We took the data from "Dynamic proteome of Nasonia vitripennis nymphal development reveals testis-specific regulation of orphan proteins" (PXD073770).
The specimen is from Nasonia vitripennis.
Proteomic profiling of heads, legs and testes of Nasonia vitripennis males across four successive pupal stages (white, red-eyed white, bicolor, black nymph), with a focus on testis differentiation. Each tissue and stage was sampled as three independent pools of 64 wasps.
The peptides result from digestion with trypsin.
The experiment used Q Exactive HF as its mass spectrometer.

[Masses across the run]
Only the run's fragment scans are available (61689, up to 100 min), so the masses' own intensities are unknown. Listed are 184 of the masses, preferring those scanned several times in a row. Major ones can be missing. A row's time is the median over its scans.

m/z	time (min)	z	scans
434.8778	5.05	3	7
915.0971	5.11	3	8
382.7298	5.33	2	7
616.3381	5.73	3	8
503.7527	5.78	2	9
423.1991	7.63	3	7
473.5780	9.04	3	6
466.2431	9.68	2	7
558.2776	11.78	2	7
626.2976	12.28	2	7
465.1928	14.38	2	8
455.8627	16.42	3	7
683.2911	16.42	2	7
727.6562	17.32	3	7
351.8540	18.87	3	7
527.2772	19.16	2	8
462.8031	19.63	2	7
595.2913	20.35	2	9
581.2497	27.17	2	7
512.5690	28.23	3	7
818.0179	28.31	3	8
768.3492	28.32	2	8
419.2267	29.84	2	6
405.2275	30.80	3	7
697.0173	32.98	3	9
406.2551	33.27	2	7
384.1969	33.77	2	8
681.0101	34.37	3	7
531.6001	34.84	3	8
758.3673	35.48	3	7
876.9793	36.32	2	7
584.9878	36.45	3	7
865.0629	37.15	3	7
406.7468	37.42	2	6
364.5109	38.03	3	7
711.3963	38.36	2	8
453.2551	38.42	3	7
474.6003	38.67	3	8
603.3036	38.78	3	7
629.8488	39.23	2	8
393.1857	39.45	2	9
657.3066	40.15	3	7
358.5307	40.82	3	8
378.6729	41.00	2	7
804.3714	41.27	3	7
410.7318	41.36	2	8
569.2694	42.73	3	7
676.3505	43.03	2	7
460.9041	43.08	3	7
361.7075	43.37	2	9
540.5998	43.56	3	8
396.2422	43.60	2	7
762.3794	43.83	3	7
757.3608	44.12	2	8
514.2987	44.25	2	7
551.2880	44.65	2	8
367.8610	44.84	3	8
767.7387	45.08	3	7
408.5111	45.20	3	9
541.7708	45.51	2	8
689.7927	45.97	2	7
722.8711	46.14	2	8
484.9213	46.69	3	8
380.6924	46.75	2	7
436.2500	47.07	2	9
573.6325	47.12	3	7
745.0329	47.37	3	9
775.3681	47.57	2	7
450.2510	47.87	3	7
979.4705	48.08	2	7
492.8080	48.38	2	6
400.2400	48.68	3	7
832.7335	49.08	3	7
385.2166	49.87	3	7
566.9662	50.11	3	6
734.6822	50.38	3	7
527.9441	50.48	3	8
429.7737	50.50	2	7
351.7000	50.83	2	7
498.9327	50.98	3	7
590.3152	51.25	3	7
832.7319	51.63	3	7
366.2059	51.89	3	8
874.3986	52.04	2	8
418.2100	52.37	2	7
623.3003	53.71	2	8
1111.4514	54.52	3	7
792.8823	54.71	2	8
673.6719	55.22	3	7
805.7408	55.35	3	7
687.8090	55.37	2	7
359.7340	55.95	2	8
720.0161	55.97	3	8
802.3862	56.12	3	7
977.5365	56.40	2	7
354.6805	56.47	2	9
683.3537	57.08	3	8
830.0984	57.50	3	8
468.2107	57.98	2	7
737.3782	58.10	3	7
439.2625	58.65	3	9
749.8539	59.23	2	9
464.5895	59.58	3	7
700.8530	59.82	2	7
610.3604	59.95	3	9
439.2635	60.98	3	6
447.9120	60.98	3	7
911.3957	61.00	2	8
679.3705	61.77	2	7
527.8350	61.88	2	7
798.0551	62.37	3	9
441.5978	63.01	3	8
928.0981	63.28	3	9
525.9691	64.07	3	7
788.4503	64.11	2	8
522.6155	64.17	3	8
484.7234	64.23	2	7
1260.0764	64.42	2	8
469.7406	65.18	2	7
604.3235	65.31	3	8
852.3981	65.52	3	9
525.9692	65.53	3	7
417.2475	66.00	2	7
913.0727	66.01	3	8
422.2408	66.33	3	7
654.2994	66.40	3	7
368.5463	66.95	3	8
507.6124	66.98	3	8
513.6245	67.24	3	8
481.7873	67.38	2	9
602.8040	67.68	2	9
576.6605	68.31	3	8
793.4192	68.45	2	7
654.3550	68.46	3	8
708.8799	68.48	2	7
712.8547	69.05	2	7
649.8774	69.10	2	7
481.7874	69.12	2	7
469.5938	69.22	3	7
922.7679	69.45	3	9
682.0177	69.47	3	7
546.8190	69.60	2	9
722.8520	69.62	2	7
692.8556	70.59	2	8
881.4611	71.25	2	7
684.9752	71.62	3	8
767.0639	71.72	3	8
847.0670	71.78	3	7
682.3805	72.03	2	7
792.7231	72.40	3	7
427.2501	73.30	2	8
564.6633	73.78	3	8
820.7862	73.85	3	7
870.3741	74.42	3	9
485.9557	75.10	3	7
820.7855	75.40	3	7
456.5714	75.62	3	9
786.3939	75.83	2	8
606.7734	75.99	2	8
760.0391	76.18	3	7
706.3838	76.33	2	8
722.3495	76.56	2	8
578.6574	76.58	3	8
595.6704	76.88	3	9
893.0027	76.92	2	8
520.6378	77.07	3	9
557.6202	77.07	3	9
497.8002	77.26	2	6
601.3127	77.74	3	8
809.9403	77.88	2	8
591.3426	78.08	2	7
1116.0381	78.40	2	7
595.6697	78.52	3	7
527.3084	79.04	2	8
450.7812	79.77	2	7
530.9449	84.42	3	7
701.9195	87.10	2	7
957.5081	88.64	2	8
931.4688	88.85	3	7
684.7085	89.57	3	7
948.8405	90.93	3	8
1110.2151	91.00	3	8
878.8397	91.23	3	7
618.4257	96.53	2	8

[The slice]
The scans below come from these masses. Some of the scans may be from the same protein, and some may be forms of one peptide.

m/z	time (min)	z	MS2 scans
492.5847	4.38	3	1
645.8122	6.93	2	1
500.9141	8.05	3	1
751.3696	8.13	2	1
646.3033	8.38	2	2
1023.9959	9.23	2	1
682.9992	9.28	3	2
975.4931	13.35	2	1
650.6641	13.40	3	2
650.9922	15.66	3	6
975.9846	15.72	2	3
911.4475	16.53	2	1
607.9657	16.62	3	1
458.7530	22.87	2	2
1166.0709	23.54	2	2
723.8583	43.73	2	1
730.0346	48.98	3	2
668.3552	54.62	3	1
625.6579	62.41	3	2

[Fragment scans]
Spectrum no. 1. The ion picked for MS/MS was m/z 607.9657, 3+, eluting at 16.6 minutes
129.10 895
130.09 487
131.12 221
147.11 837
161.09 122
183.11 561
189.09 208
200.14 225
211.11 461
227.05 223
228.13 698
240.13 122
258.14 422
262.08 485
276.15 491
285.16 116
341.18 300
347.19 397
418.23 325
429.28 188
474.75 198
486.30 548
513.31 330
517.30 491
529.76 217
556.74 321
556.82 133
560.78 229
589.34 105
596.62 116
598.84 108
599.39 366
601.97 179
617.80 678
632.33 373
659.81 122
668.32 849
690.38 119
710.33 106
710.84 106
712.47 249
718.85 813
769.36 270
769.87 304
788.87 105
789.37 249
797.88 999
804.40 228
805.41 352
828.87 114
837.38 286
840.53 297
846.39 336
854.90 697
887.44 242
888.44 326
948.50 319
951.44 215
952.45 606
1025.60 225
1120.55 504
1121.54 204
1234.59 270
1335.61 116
Best match: LNGTTTNGDSTKDVAAEK
Estimated probability: 99%
Fragment assignments:
797.88 y16^2
129.10 y1-H2O
668.32 y13^2
147.11 y1
718.85 y14^2
228.13 b2
854.90 y17^2
617.80 y12^2
1120.55 y11
276.15 y2
517.30 y5
130.09 y1-NH3
211.11 b2-NH3
258.14 y2-H2O
347.19 y3
632.33 y6
846.39 y17-NH3^2
418.23 y4
948.50 y9
769.87 y15^2+i
769.36 y15^2
1234.59 y12
789.37 y16-NH3^2
560.78 y11^2
200.14 a2
474.75 y9^2
601.97 precursor-H2O^3
659.81 y13-NH3^2
285.16 b3
710.84 y14-NH3^2+i
710.33 y14-NH3^2
788.87 y16-H2O^2
Probable co-eluting peptide: TSGQQILGPGKK (2+), giving b2 189.09, y4 429.28, y5 486.30, y7 712.47, y8 840.53

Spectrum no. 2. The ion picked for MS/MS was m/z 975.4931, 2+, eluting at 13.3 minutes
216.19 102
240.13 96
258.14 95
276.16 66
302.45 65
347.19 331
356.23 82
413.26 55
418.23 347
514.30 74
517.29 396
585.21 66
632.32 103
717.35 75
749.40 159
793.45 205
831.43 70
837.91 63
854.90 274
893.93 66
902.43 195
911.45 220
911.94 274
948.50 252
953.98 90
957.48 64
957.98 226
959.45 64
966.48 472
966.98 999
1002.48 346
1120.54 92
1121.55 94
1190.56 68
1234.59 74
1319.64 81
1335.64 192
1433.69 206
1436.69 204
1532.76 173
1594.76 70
Relative to scan 1, this peptide measures about 128.10 Da heavier. The peaks in common include scan 1's y3, y4, y5, y6, y9, y11, y12 and y17^2. Shifted by that mass: that scan's b2 to 356.23 (b3 here), b3 to 413.26 (b4 here).
Best match: KLNGTTTNGDSTKDVAAEK
Estimated probability: 99%
Fragment assignments:
966.98 precursor-NH3^2
966.48 precursor-H2O^2
517.29 y5
418.23 y4
1002.48 b10
347.19 y3
911.94 y18^2+i
854.90 y17^2
948.50 y9
911.45 y18^2
1433.69 b14
1436.69 y14
902.43 b18^2
1335.64 y13
1532.76 b15
632.32 y6
258.14 y2-H2O
1121.55 y11+i
1120.54 y11
356.23 b3
717.35 b14^2
1234.59 y12
514.30 b5
1594.76 y16
1190.56 b12
276.16 y2
893.93 b18-NH3^2
837.91 b17^2
413.26 b4

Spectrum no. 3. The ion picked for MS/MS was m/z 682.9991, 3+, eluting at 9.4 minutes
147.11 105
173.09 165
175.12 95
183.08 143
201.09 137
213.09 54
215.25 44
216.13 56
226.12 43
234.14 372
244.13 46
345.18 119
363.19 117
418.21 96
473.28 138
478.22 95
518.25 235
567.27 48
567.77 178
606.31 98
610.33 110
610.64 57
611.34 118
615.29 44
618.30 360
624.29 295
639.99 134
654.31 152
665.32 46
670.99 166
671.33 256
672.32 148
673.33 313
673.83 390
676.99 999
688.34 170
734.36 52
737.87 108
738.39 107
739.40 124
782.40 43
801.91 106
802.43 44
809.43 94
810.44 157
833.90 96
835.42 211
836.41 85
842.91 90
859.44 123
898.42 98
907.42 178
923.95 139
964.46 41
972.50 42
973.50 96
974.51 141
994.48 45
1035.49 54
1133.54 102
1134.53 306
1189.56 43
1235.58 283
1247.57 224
Best match: EAEDKVKPDAETQKDESK
Estimated probability: 99%
Fragment assignments:
676.99 precursor-H2O^3
234.14 y2
624.29 y11^2
518.25 y9^2
1247.57 y11
835.42 y7
907.42 b16^2
688.34 y12^2
173.09 a2
654.31 b6-H2O
672.32 b6
183.08 b2-H2O
923.95 y16^2
201.09 b2
639.99 y17^3
859.44 y15^2
345.18 y3-H2O
363.19 y3
737.87 y13^2
801.91 y14^2
147.11 y1
898.42 b16-H2O^2
606.31 y5
418.21 y7^2
833.90 b15-H2O^2
478.22 y4
842.91 b15^2
216.13 y2-H2O
1035.49 y9
213.09 int(PD)
734.36 y6
244.13 int(DK)
994.48 b9-H2O
615.29 y11-H2O^2
782.40 b7-H2O
964.46 y8

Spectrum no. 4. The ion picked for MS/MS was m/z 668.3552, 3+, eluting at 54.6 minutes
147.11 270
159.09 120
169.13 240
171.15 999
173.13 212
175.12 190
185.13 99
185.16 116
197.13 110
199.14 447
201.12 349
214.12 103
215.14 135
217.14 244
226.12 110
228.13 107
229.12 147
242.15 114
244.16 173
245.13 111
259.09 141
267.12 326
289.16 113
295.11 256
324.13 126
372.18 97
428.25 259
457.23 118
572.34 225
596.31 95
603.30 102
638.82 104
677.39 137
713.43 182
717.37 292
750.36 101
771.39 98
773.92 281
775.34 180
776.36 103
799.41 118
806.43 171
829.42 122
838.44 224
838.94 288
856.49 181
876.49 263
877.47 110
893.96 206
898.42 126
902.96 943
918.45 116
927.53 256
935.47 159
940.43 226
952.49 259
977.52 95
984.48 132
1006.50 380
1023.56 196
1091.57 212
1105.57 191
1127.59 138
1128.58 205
Best match: VVEEIAEKVAEETTEAKK
Estimated probability: 99%
Fragment assignments:
171.15 a2
902.96 y16^2
199.14 b2
1006.50 y9
201.12 int(VE-CO)
717.37 y13^2
838.94 y15^2+i
773.92 y14^2
147.11 y1
428.25 int(AEKV)
952.49 y17^2
838.44 y15^2
893.96 y16-H2O^2
1105.57 y10
806.43 y7
935.47 y8
229.12 int(VE)
259.09 int(EE)
677.39 y6
829.42 b15^2
457.23 b4
185.13 int(IA)
372.18 int(EEI)

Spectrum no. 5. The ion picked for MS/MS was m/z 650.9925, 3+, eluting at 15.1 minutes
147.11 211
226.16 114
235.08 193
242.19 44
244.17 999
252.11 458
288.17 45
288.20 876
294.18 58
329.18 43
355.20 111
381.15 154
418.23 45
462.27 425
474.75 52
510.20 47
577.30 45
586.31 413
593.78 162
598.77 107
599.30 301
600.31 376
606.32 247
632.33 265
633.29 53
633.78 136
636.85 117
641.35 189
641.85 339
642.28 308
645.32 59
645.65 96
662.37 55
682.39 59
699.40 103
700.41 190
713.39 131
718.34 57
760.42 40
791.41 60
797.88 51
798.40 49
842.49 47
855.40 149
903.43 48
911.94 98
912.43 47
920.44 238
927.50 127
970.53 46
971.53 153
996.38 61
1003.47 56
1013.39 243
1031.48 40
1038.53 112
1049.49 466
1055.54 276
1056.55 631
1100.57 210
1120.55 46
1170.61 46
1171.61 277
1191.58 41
Relative to scan 2, the neutral mass is about 0.98 Da heavier. Recurring here: scan 2's y4, y6 and y11. Moved by the same mass, divided by the ion's charge: that scan's b10 to 1003.47, y17^2 to 855.40, y18^2 to 911.94.
Best match: KLN(+0.98)GTTTNGDSTKDVAAEK
Estimated probability: 85%
Fragment assignments:
599.30 b6-NH3
632.33 y6
147.11 y1
855.40 y17^2
911.94 y18^2
645.65 precursor-NH3^3+i
645.32 precursor-NH3^3
1003.47 b10
474.75 y9^2
797.88 y16^2
903.43 y18-NH3^2
1120.55 y11
418.23 y4
242.19 b2
329.18 y3-H2O
760.42 y7

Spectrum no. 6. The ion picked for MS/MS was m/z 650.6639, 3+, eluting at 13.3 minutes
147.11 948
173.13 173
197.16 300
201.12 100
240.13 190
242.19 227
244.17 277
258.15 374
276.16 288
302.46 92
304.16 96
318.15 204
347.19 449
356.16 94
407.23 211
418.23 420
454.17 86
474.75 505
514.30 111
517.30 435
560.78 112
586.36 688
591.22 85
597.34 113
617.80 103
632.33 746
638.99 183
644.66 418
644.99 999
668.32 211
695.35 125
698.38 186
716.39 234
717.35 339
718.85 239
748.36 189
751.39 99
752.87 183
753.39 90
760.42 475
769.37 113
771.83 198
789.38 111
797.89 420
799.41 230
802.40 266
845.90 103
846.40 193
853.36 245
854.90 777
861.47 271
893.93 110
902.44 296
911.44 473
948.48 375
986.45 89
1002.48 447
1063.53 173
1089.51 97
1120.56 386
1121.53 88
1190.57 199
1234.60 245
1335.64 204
The same neutral mass as scan 2, in a different charge state and at about the same time. Recurring here: that scan's y4, y5, y6, y11, y12, y13, y17^2 and y18^2.
Best match: KLNGTTTNGDSTKDVAAEK
Estimated probability: 99%
Fragment assignments:
644.99 precursor-NH3^3
147.11 y1
854.90 y17^2
632.33 y6
474.75 y9^2
760.42 y7
911.44 y18^2
347.19 y3
1002.48 b10
517.30 y5
418.23 y4
797.89 y16^2
644.66 precursor-H2O^3
1120.56 y11
258.15 y2-H2O
717.35 b14^2
902.44 b18^2
276.16 y2
861.47 y8
802.40 b16^2
1234.60 y12
718.85 y14^2
716.39 b7
242.19 b2
668.32 y13^2
1335.64 y13
1190.57 b12
846.40 y17-NH3^2
698.38 b7-H2O
1063.53 y10
769.37 y15^2
597.34 b6-H2O
560.78 y11^2
514.30 b5
893.93 b18-NH3^2
845.90 y17-H2O^2
617.80 y12^2
1089.51 b11
Probable co-eluting peptide: GGDSHHYGSHYKTDYPK (3+), giving y2 244.17, y3 407.23, b5 454.17, b6 591.22, y6 751.39

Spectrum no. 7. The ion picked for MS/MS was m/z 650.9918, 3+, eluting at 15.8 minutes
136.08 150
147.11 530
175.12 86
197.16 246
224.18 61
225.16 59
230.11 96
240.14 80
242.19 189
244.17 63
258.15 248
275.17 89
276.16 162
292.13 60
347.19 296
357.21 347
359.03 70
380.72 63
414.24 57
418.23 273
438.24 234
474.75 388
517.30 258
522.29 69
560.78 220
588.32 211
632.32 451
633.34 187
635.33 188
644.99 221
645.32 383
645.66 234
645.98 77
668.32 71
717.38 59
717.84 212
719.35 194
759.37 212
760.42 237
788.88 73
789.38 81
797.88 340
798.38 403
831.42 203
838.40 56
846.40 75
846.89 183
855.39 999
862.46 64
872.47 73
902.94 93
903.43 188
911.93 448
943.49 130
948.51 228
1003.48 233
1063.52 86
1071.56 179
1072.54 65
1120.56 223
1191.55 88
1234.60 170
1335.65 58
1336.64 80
Same precursor as scan 5. The peaks in common include scan 5's y4, y6, y7, y9^2, y11, y16^2, y17^2 and y18^2.
Best match: KLN(+0.98)GTTTNGDSTKDVAAEK
Estimated probability: 98%
Fragment assignments:
855.39 y17^2
147.11 y1
632.32 y6
911.93 y18^2
798.38 y16^2+i
474.75 y9^2
645.32 precursor-NH3^3
357.21 b3
797.88 y16^2
347.19 y3
418.23 y4
517.30 y5
258.15 b5^2
760.42 y7
1003.48 b10
948.51 y9
1120.56 y11
644.99 precursor-H2O^3
560.78 y11^2
717.84 b14^2
831.42 b8
242.19 b2
903.43 y18-NH3^2
846.89 y17-NH3^2
1234.60 y12
276.16 y2
902.94 b18^2
1191.55 b12
1063.52 y10
789.38 y16-NH3^2
1336.64 y13+i
846.40 y17-H2O^2
788.88 y16-H2O^2
668.32 y13^2
380.72 y7^2
224.18 b2-H2O
717.38 b7
225.16 b2-NH3
1335.65 y13
414.24 b4
838.40 b17^2

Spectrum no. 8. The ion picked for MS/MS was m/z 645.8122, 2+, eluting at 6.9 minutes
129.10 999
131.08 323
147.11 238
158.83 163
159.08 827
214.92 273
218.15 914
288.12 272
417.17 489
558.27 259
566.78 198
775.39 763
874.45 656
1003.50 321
Best match: SAEEVKENGEAK
Estimated probability: 99%
Fragment assignments:
129.10 y1-H2O
218.15 y2
159.08 b2
775.39 y7
874.45 y8
417.17 b4
131.08 a2
1003.50 y9
288.12 b3
558.27 y10-NH3^2
147.11 y1
566.78 y10^2

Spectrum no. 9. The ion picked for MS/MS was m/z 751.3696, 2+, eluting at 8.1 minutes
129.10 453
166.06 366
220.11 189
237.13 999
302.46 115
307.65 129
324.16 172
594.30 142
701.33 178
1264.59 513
Best match: VHSNGVSDEAEKTK via the M+1 peak
Estimated probability: 90%
Fragment assignments:
237.13 b2
1264.59 y12
129.10 y1-H2O
701.33 y13^2
324.16 b3
594.30 b6

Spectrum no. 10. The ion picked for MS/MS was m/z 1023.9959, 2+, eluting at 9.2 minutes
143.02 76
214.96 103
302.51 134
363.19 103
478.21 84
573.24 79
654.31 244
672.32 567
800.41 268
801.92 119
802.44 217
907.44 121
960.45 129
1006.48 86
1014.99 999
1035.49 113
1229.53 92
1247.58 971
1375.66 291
Same neutral mass as scan 3, in a different charge state and at about the same time. The peaks in common include that scan's b6, b16^2, y3, y4, y9, y11 and y14^2.
Best match: EAEDKVKPDAETQKDESK
Estimated probability: 90%
Fragment assignments:
1014.99 precursor-H2O^2
1247.58 y11
672.32 b6
1375.66 y12
800.41 b7
654.31 b6-H2O
907.44 b16^2
801.92 y14^2
1035.49 y9
363.19 y3
478.21 y4

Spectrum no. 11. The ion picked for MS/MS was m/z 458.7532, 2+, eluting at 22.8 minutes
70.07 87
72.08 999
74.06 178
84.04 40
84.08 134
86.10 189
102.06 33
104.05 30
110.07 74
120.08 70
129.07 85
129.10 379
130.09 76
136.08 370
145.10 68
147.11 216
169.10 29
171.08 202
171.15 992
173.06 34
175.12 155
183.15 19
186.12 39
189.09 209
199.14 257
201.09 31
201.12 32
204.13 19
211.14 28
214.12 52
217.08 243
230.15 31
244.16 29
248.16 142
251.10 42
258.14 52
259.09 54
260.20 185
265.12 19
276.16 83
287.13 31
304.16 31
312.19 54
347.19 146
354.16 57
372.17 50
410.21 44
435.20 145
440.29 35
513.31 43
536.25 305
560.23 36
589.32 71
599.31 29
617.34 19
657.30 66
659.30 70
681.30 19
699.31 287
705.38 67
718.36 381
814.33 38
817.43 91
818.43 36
Best match: VVEEIAEK
Estimated probability: 99%
Fragment assignments:
72.08 V immonium
171.15 a2
718.36 y6
129.10 y1-H2O
199.14 b2
147.11 y1
86.10 L/I immonium
347.19 y3
84.08 K-NH3 immonium
817.43 y7
276.16 y2
130.09 y1-NH3
589.32 y5
354.16 int(EEI-H2O)
259.09 int(EE)
258.14 y2-H2O
372.17 int(EEI)
84.04 E-H2O immonium
102.06 E immonium
201.09 int(AE)
Probable co-eluting peptide: TDYTMER (2+), giving y1 175.12, b2 217.08, y2 304.16, y3 435.20, y4 536.25, y5 699.31, y6 814.33

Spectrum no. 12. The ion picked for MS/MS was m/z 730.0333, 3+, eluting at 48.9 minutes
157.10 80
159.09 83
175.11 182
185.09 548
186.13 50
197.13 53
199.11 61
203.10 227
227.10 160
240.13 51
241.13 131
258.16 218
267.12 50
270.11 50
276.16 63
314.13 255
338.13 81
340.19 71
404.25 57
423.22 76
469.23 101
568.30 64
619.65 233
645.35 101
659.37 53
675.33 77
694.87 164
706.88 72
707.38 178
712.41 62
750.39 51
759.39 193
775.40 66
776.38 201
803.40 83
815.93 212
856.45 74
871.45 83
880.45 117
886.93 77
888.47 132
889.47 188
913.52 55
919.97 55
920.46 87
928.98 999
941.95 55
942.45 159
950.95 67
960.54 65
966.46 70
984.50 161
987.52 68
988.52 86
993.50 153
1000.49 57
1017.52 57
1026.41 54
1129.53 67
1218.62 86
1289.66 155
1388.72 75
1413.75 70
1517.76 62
Best match: TTEPEIEVAEEAKEVEKEK
Estimated probability: 99%
Fragment assignments:
928.98 y16^2
185.09 b2-H2O
314.13 b3-H2O
619.65 y16^3
203.10 b2
815.93 y14^2
759.39 y13^2
175.11 a2
694.87 y12^2
984.50 y17-H2O^2
227.10 int(EP)
1289.66 y11
993.50 y17^2
880.45 y15^2
469.23 int(EPEI)
920.46 y16-NH3^2
1218.62 y10
871.45 y15-H2O^2
1388.72 y12
340.19 int(PEI)
960.54 y8
568.30 int(PEIEV)
276.16 y2
1517.76 y13
199.11 int(EP-CO)
404.25 y3
919.97 y16-H2O^2
750.39 y13-H2O^2

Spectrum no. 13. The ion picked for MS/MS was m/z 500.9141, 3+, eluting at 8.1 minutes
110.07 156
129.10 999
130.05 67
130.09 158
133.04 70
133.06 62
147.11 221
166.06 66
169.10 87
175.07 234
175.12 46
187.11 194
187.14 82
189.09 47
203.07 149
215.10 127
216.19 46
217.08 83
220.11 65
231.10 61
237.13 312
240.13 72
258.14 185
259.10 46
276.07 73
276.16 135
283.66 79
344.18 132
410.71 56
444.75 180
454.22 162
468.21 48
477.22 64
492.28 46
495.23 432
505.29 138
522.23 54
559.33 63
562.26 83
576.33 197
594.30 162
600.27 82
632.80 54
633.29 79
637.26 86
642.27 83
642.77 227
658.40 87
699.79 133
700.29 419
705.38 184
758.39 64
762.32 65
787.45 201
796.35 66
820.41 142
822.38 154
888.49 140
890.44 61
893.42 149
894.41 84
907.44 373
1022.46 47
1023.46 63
Best match: VHSNGVSDEAEKTK
Estimated probability: 99%
Fragment assignments:
129.10 y1-H2O
495.23 b5
907.44 y8
237.13 b2
147.11 y1
576.33 y5
705.38 y6
594.30 b6
454.22 y8^2
130.09 y1-NH3
110.07 H immonium
820.41 y7
505.29 y4
344.18 y6-H2O^2
796.35 b8
477.22 b5-H2O
410.71 y7^2
632.80 y12^2
259.10 int(SNG)
Probable co-eluting peptide: VDC(+57.02)TEAGKDTC(+57.02)NK (3+), giving b2 215.10, y4 522.23, y5 637.26, y7 822.38, y8 893.42, y9 1022.46

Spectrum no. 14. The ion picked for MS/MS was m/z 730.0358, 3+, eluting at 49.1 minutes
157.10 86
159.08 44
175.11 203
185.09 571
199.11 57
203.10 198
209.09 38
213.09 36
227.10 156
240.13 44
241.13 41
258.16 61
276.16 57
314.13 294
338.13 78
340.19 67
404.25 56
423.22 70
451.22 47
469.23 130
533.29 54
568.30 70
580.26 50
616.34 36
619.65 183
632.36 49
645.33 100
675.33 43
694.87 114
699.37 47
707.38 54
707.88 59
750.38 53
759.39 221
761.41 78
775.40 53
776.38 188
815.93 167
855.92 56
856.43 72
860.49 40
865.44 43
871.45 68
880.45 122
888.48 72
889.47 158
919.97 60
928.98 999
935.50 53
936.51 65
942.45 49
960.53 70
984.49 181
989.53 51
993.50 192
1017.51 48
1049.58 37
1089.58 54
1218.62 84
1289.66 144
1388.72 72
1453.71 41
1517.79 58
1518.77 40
The same precursor as scan 12 and at about the same time. The peaks in common include scan 12's y12, y12^2, y13^2, y14^2, y15^2, y16^2, y16^3 and y17^2.
Best match: TTEPEIEVAEEAKEVEKEK
Estimated probability: 99%
Fragment assignments:
928.98 y16^2
185.09 b2-H2O
314.13 b3-H2O
759.39 y13^2
175.11 a2
203.10 b2
993.50 y17^2
619.65 y16^3
984.49 y17-H2O^2
815.93 y14^2
227.10 int(EP)
1289.66 y11
469.23 int(EPEI)
880.45 y15^2
694.87 y12^2
645.33 y11^2
1218.62 y10
761.41 y6
1388.72 y12
960.53 y8
568.30 int(PEIEV)
871.45 y15-H2O^2
340.19 int(PEI)
919.97 y16-H2O^2
199.11 int(EP-CO)
276.16 y2
404.25 y3
1089.58 y9
533.29 y4
750.38 y13-H2O^2
632.36 y5
209.09 int(EP-H2O)

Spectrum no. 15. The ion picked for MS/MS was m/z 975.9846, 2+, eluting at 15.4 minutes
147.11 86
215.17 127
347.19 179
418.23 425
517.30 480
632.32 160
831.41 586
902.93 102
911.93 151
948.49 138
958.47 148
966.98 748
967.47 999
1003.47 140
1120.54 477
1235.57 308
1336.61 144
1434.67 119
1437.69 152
The same neutral mass as scan 5, in a different charge state and at about the same time. A modification may sit on another residue here, which would move the fragments between the two sites. The peaks in common include that scan's b10, y1, y4, y6, y11 and y18^2.
Best match: KLNGTTTN(+0.98)GDSTKDVAAEK
Estimated probability: 99%
Fragment assignments:
967.47 precursor-NH3^2
966.98 precursor-H2O^2
831.41 b8
517.30 y5
1120.54 y11
418.23 y4
1235.57 y12
347.19 y3
632.32 y6
911.93 y18^2
1336.61 y13
1003.47 b10
948.49 y9
1434.67 b14
902.93 b18^2
147.11 y1

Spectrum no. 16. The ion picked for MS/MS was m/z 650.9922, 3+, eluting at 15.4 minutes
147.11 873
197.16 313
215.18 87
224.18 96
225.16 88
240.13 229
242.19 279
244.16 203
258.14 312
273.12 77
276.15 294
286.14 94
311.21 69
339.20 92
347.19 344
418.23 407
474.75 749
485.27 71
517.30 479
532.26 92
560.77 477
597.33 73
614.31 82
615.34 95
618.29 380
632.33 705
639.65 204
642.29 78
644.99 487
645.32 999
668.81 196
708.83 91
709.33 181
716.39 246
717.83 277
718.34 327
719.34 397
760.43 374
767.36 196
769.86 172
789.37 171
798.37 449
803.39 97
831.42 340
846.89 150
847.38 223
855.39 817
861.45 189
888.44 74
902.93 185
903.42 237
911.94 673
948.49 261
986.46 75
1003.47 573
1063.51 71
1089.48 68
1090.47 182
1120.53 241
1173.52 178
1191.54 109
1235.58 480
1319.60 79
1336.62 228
Same neutral mass as scan 15, in a different charge state and at about the same time. Shared peaks include scan 15's y4, y5, y6, y9, y11, y12, y13 and y18^2.
Best match: KLNGTTTN(+0.98)GDSTKDVAAEK
Estimated probability: 99%
Fragment assignments:
645.32 precursor-NH3^3
147.11 y1
855.39 y17^2
474.75 y9^2
632.33 y6
911.94 y18^2
1003.47 b10
644.99 precursor-H2O^3
1235.58 y12
517.30 y5
560.77 y11^2
798.37 y16^2
418.23 y4
719.34 y14^2
618.29 y12^2
760.43 y7
347.19 y3
831.42 b8
718.34 b14^2+i
258.14 y2-H2O
276.15 y2
242.19 b2
717.83 b14^2
948.49 y9
716.39 b7
1120.53 y11
903.42 y18-NH3^2
1336.62 y13
767.36 b15^2
668.81 y13^2
861.45 y8
902.93 b18^2
709.33 b14-NH3^2
1173.52 b12-H2O
769.86 y15^2
789.37 y16-H2O^2
846.89 y17-NH3^2
1191.54 b12
224.18 b2-H2O
615.34 b6
286.14 int(DVA)
339.20 b3-NH3
532.26 y10^2
708.83 b14-H2O^2
225.16 b2-NH3
614.31 y6-H2O
1319.60 y13-NH3
273.12 int(NGT)
986.46 b10-NH3
888.44 b9
597.33 b6-H2O
1063.51 y10

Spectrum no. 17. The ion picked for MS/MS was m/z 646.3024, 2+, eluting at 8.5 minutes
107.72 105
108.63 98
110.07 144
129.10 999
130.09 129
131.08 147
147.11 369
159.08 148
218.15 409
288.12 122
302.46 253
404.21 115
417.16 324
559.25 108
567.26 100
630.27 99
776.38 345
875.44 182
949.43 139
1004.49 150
Compared with scan 8, the neutral mass is about 0.98 Da heavier. The peaks in common include that scan's b2, b3, b4, y1 and y2. Shifted by that mass, divided by the ion's charge: that scan's y7 to 776.38, y8 to 875.44, y9 to 1004.49, y10^2 to 567.26.
Best match: SAEEVKEN(+0.98)GEAK
Estimated probability: 98%
Fragment assignments:
129.10 y1-H2O
218.15 y2
147.11 y1
776.38 y7
417.16 b4
875.44 y8
1004.49 y9
159.08 b2
131.08 a2
130.09 y1-NH3
288.12 b3
404.21 y4
567.26 y10^2
630.27 y6-H2O

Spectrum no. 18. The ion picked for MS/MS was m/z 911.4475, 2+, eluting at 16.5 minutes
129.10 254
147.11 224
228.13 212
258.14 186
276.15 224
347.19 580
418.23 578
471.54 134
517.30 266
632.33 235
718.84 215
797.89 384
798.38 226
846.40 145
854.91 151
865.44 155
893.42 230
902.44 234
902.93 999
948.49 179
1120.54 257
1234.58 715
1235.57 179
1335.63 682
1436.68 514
Same neutral mass as scan 1, in a different charge state and at about the same time. Shared peaks include scan 1's y5, y6, y9, y11, y12, y14^2, y16^2 and y17^2.
Best match: LNGTTTNGDSTKDVAAEK
Estimated probability: 99%
Fragment assignments:
902.93 precursor-NH3^2
1234.58 y12
1335.63 y13
347.19 y3
418.23 y4
1436.68 y14
797.89 y16^2
517.30 y5
1120.54 y11
129.10 y1-H2O
632.33 y6
902.44 precursor-H2O^2
147.11 y1
276.15 y2
718.84 y14^2
228.13 b2
258.14 y2-H2O
948.49 y9
854.91 y17^2
846.40 y17-NH3^2

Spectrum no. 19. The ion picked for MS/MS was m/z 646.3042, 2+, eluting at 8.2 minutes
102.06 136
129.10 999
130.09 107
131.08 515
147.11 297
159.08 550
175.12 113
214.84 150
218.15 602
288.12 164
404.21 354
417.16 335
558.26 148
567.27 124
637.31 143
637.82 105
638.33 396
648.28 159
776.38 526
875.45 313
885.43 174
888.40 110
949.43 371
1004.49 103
The same precursor as scan 17 and at about the same time. Recurring here: scan 17's b4, y1, y2, y4, y7, y8, y9 and y10^2.
Best match: SAEEVKEN(+0.98)GEAK
Estimated probability: 99%
Fragment assignments:
129.10 y1-H2O
218.15 y2
159.08 b2
776.38 y7
131.08 a2
404.21 y4
417.16 b4
875.45 y8
147.11 y1
288.12 b3
648.28 y6
558.26 y10-H2O^2
102.06 E immonium
567.27 y10^2
888.40 b8
130.09 y1-NH3
1004.49 y9

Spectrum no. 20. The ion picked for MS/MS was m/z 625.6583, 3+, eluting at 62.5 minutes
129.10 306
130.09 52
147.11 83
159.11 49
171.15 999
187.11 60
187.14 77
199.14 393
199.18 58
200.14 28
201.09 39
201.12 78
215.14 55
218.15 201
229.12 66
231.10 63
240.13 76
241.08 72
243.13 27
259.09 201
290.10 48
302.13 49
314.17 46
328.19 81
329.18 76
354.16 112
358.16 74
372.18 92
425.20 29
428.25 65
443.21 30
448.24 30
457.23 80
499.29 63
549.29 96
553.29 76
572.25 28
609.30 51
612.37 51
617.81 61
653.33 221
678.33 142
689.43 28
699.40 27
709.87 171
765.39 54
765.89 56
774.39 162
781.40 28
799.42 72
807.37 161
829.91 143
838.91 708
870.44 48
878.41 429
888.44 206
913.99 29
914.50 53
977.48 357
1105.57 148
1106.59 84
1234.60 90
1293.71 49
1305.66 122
Compared with scan 4, the neutral mass is about 128.09 Da lighter. Shared peaks include scan 4's b2, b4 and y1. Moved by the same mass: scan 4's y6 to 549.29 (y5 here), y7 to 678.33 (y6 here), y8 to 807.37 (y7 here), y9 to 878.41 (y8 here), y10 to 977.48 (y9 here).
Best match: VVEEIAEKVAEETTEAK
Estimated probability: 99%
Fragment assignments:
171.15 a2
838.91 y15^2
878.41 y8
199.14 b2
977.48 y9
129.10 y1-H2O
653.33 y12^2
888.44 y16^2
259.09 int(EE)
218.15 y2
709.87 y13^2
774.39 y14^2
807.37 y7
1105.57 y10
829.91 y15-H2O^2
678.33 y6
1305.66 y12
354.16 int(EEI-H2O)
549.29 y5
372.18 int(EEI)
1234.60 y11
147.11 y1
328.19 b3
457.23 b4
201.12 y2-NH3
329.18 y3-H2O
553.29 y10^2
358.16 int(VEE)
241.08 int(EE-H2O)
229.12 int(VE)
428.25 int(AEKV)
231.10 int(ET)
499.29 b9^2
617.81 y11^2
765.89 y14-H2O^2+i
215.14 int(EI-CO)
765.39 y14-H2O^2
130.09 y1-NH3
609.30 y11-NH3^2
302.13 int(TEA)
314.17 int(EIA)
201.09 int(AE)
448.24 y4
443.21 int(EEIA)
243.13 int(EI)

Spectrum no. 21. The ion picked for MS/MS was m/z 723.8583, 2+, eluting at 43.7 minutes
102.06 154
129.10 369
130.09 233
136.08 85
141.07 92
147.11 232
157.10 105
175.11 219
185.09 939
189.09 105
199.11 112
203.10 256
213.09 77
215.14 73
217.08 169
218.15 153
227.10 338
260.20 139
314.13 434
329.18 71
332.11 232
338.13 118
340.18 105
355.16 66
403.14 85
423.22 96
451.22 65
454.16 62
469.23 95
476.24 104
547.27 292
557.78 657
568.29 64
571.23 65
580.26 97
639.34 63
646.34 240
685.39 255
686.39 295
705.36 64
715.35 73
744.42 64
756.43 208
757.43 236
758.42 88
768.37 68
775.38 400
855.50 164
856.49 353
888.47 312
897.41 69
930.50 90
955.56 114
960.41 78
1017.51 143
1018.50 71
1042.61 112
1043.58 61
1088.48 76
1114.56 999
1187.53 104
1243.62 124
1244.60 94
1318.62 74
Best match: TTEPEIEVAEEAK via the M+1 peak
Estimated probability: 99%
Fragment assignments:
1114.56 y10
185.09 b2-H2O
557.78 y10^2
314.13 b3-H2O
775.38 y7
129.10 y1-H2O
227.10 int(EP)
888.47 y8
547.27 y5
203.10 b2
646.34 y6
130.09 y1-NH3
147.11 y1
175.11 a2
102.06 E immonium
218.15 y2
1017.51 y9
199.11 int(EP-CO)
340.18 int(PEI)
469.23 int(EPEI)
329.18 y3-H2O
568.29 int(PEIEV)
639.34 int(PEIEVA)

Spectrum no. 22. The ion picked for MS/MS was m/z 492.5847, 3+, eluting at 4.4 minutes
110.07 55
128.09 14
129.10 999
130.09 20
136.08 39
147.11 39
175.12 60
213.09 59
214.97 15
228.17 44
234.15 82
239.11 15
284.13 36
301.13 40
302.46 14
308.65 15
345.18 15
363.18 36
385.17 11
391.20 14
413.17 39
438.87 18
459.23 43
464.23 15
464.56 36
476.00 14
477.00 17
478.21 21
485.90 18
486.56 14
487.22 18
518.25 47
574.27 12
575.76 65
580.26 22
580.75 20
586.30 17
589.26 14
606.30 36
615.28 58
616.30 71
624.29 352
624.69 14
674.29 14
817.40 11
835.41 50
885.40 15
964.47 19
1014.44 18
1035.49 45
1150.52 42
Best match: VKPDAETQKDESK via the M+1 peak
Estimated probability: 99%
Fragment assignments:
129.10 y1-H2O
624.29 y11^2
234.15 y2
575.76 y10^2
615.28 y11-H2O^2
835.41 y7
518.25 y9^2
1035.49 y9
228.17 b2
459.23 y12^3
1150.52 y10
147.11 y1
413.17 int(PDAE)
606.30 y5
363.18 y3
478.21 y4
130.09 y1-NH3
964.47 y8
345.18 y3-H2O
817.40 y7-H2O

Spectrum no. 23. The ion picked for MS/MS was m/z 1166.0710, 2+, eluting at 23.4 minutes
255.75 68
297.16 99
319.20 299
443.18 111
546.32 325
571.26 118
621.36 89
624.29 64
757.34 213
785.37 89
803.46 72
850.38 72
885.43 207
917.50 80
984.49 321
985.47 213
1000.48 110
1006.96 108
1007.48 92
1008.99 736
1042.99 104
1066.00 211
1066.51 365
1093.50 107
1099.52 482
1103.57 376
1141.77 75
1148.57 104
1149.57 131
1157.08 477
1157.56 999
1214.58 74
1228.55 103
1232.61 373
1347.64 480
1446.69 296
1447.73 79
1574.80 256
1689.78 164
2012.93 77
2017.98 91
Best match: VTNPTEDKVDEGENKENIATK
Estimated probability: 99%
Fragment assignments:
1157.56 precursor-NH3^2
1008.99 y18^2
1099.52 b10
1347.64 y12
1157.08 precursor-H2O^2
1103.57 y10
1232.61 y11
1066.51 y19^2+i
546.32 y5
984.49 b9
319.20 y3
1446.69 y13
1574.80 y14
757.34 b7
1066.00 y19^2
885.43 b8
443.18 int(PTED)
1000.48 y18-NH3^2
1006.96 b18^2
1228.55 b11
297.16 b3-H2O
917.50 y8
2012.93 b18
1214.58 y11-H2O
803.46 y7
624.29 b6-H2O

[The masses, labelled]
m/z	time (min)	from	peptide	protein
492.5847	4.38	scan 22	VKPDAETQKDESK via the M+1 peak	Enolase-phosphatase E1 (A0A7M7Q3N3)
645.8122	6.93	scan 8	SAEEVKENGEAK	Enolase-phosphatase E1 (A0A7M7Q3N3)
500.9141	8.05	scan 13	VHSNGVSDEAEKTK	Enolase-phosphatase E1 (A0A7M7Q3N3)
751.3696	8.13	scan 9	VHSNGVSDEAEKTK via the M+1 peak	Enolase-phosphatase E1 (A0A7M7Q3N3)
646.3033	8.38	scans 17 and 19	SAEEVKEN(+0.98)GEAK	Enolase-phosphatase E1 (A0A7M7Q3N3)
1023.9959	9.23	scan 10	EAEDKVKPDAETQKDESK	Enolase-phosphatase E1 (A0A7M7Q3N3)
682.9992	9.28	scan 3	EAEDKVKPDAETQKDESK	Enolase-phosphatase E1 (A0A7M7Q3N3)
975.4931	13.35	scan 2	KLNGTTTNGDSTKDVAAEK	Enolase-phosphatase E1 (A0A7M7Q3N3)
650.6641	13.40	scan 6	KLNGTTTNGDSTKDVAAEK	Enolase-phosphatase E1 (A0A7M7Q3N3)
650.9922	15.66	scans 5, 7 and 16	KLNGTTTN(+0.98)GDSTKDVAAEK	Enolase-phosphatase E1 (A0A7M7Q3N3)
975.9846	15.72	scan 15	KLNGTTTN(+0.98)GDSTKDVAAEK	Enolase-phosphatase E1 (A0A7M7Q3N3)
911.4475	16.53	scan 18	LNGTTTNGDSTKDVAAEK	Enolase-phosphatase E1 (A0A7M7Q3N3)
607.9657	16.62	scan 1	LNGTTTNGDSTKDVAAEK	Enolase-phosphatase E1 (A0A7M7Q3N3)
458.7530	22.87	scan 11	VVEEIAEK	Enolase-phosphatase E1 (A0A7M7Q3N3)
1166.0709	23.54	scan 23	VTNPTEDKVDEGENKENIATK	Enolase-phosphatase E1 (A0A7M7Q3N3)
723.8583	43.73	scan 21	TTEPEIEVAEEAK via the M+1 peak	Enolase-phosphatase E1 (A0A7M7Q3N3)
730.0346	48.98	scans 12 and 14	TTEPEIEVAEEAKEVEKEK	Enolase-phosphatase E1 (A0A7M7Q3N3)
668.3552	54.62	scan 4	VVEEIAEKVAEETTEAKK	Enolase-phosphatase E1 (A0A7M7Q3N3)
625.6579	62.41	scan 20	VVEEIAEKVAEETTEAK	Enolase-phosphatase E1 (A0A7M7Q3N3)

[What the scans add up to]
- Scans 1, 2, 3, 4, 5, 6, 7, 8, 9, 10, 11, 12, 13, 14, 15, 16, 17, 18, 19, 20, 21, 22 and 23: 12 peptides of Enolase-phosphatase E1 (A0A7M7Q3N3). These scans cover residues 461-478, 494-505, 512-532 and 536-605 of its 639 residues.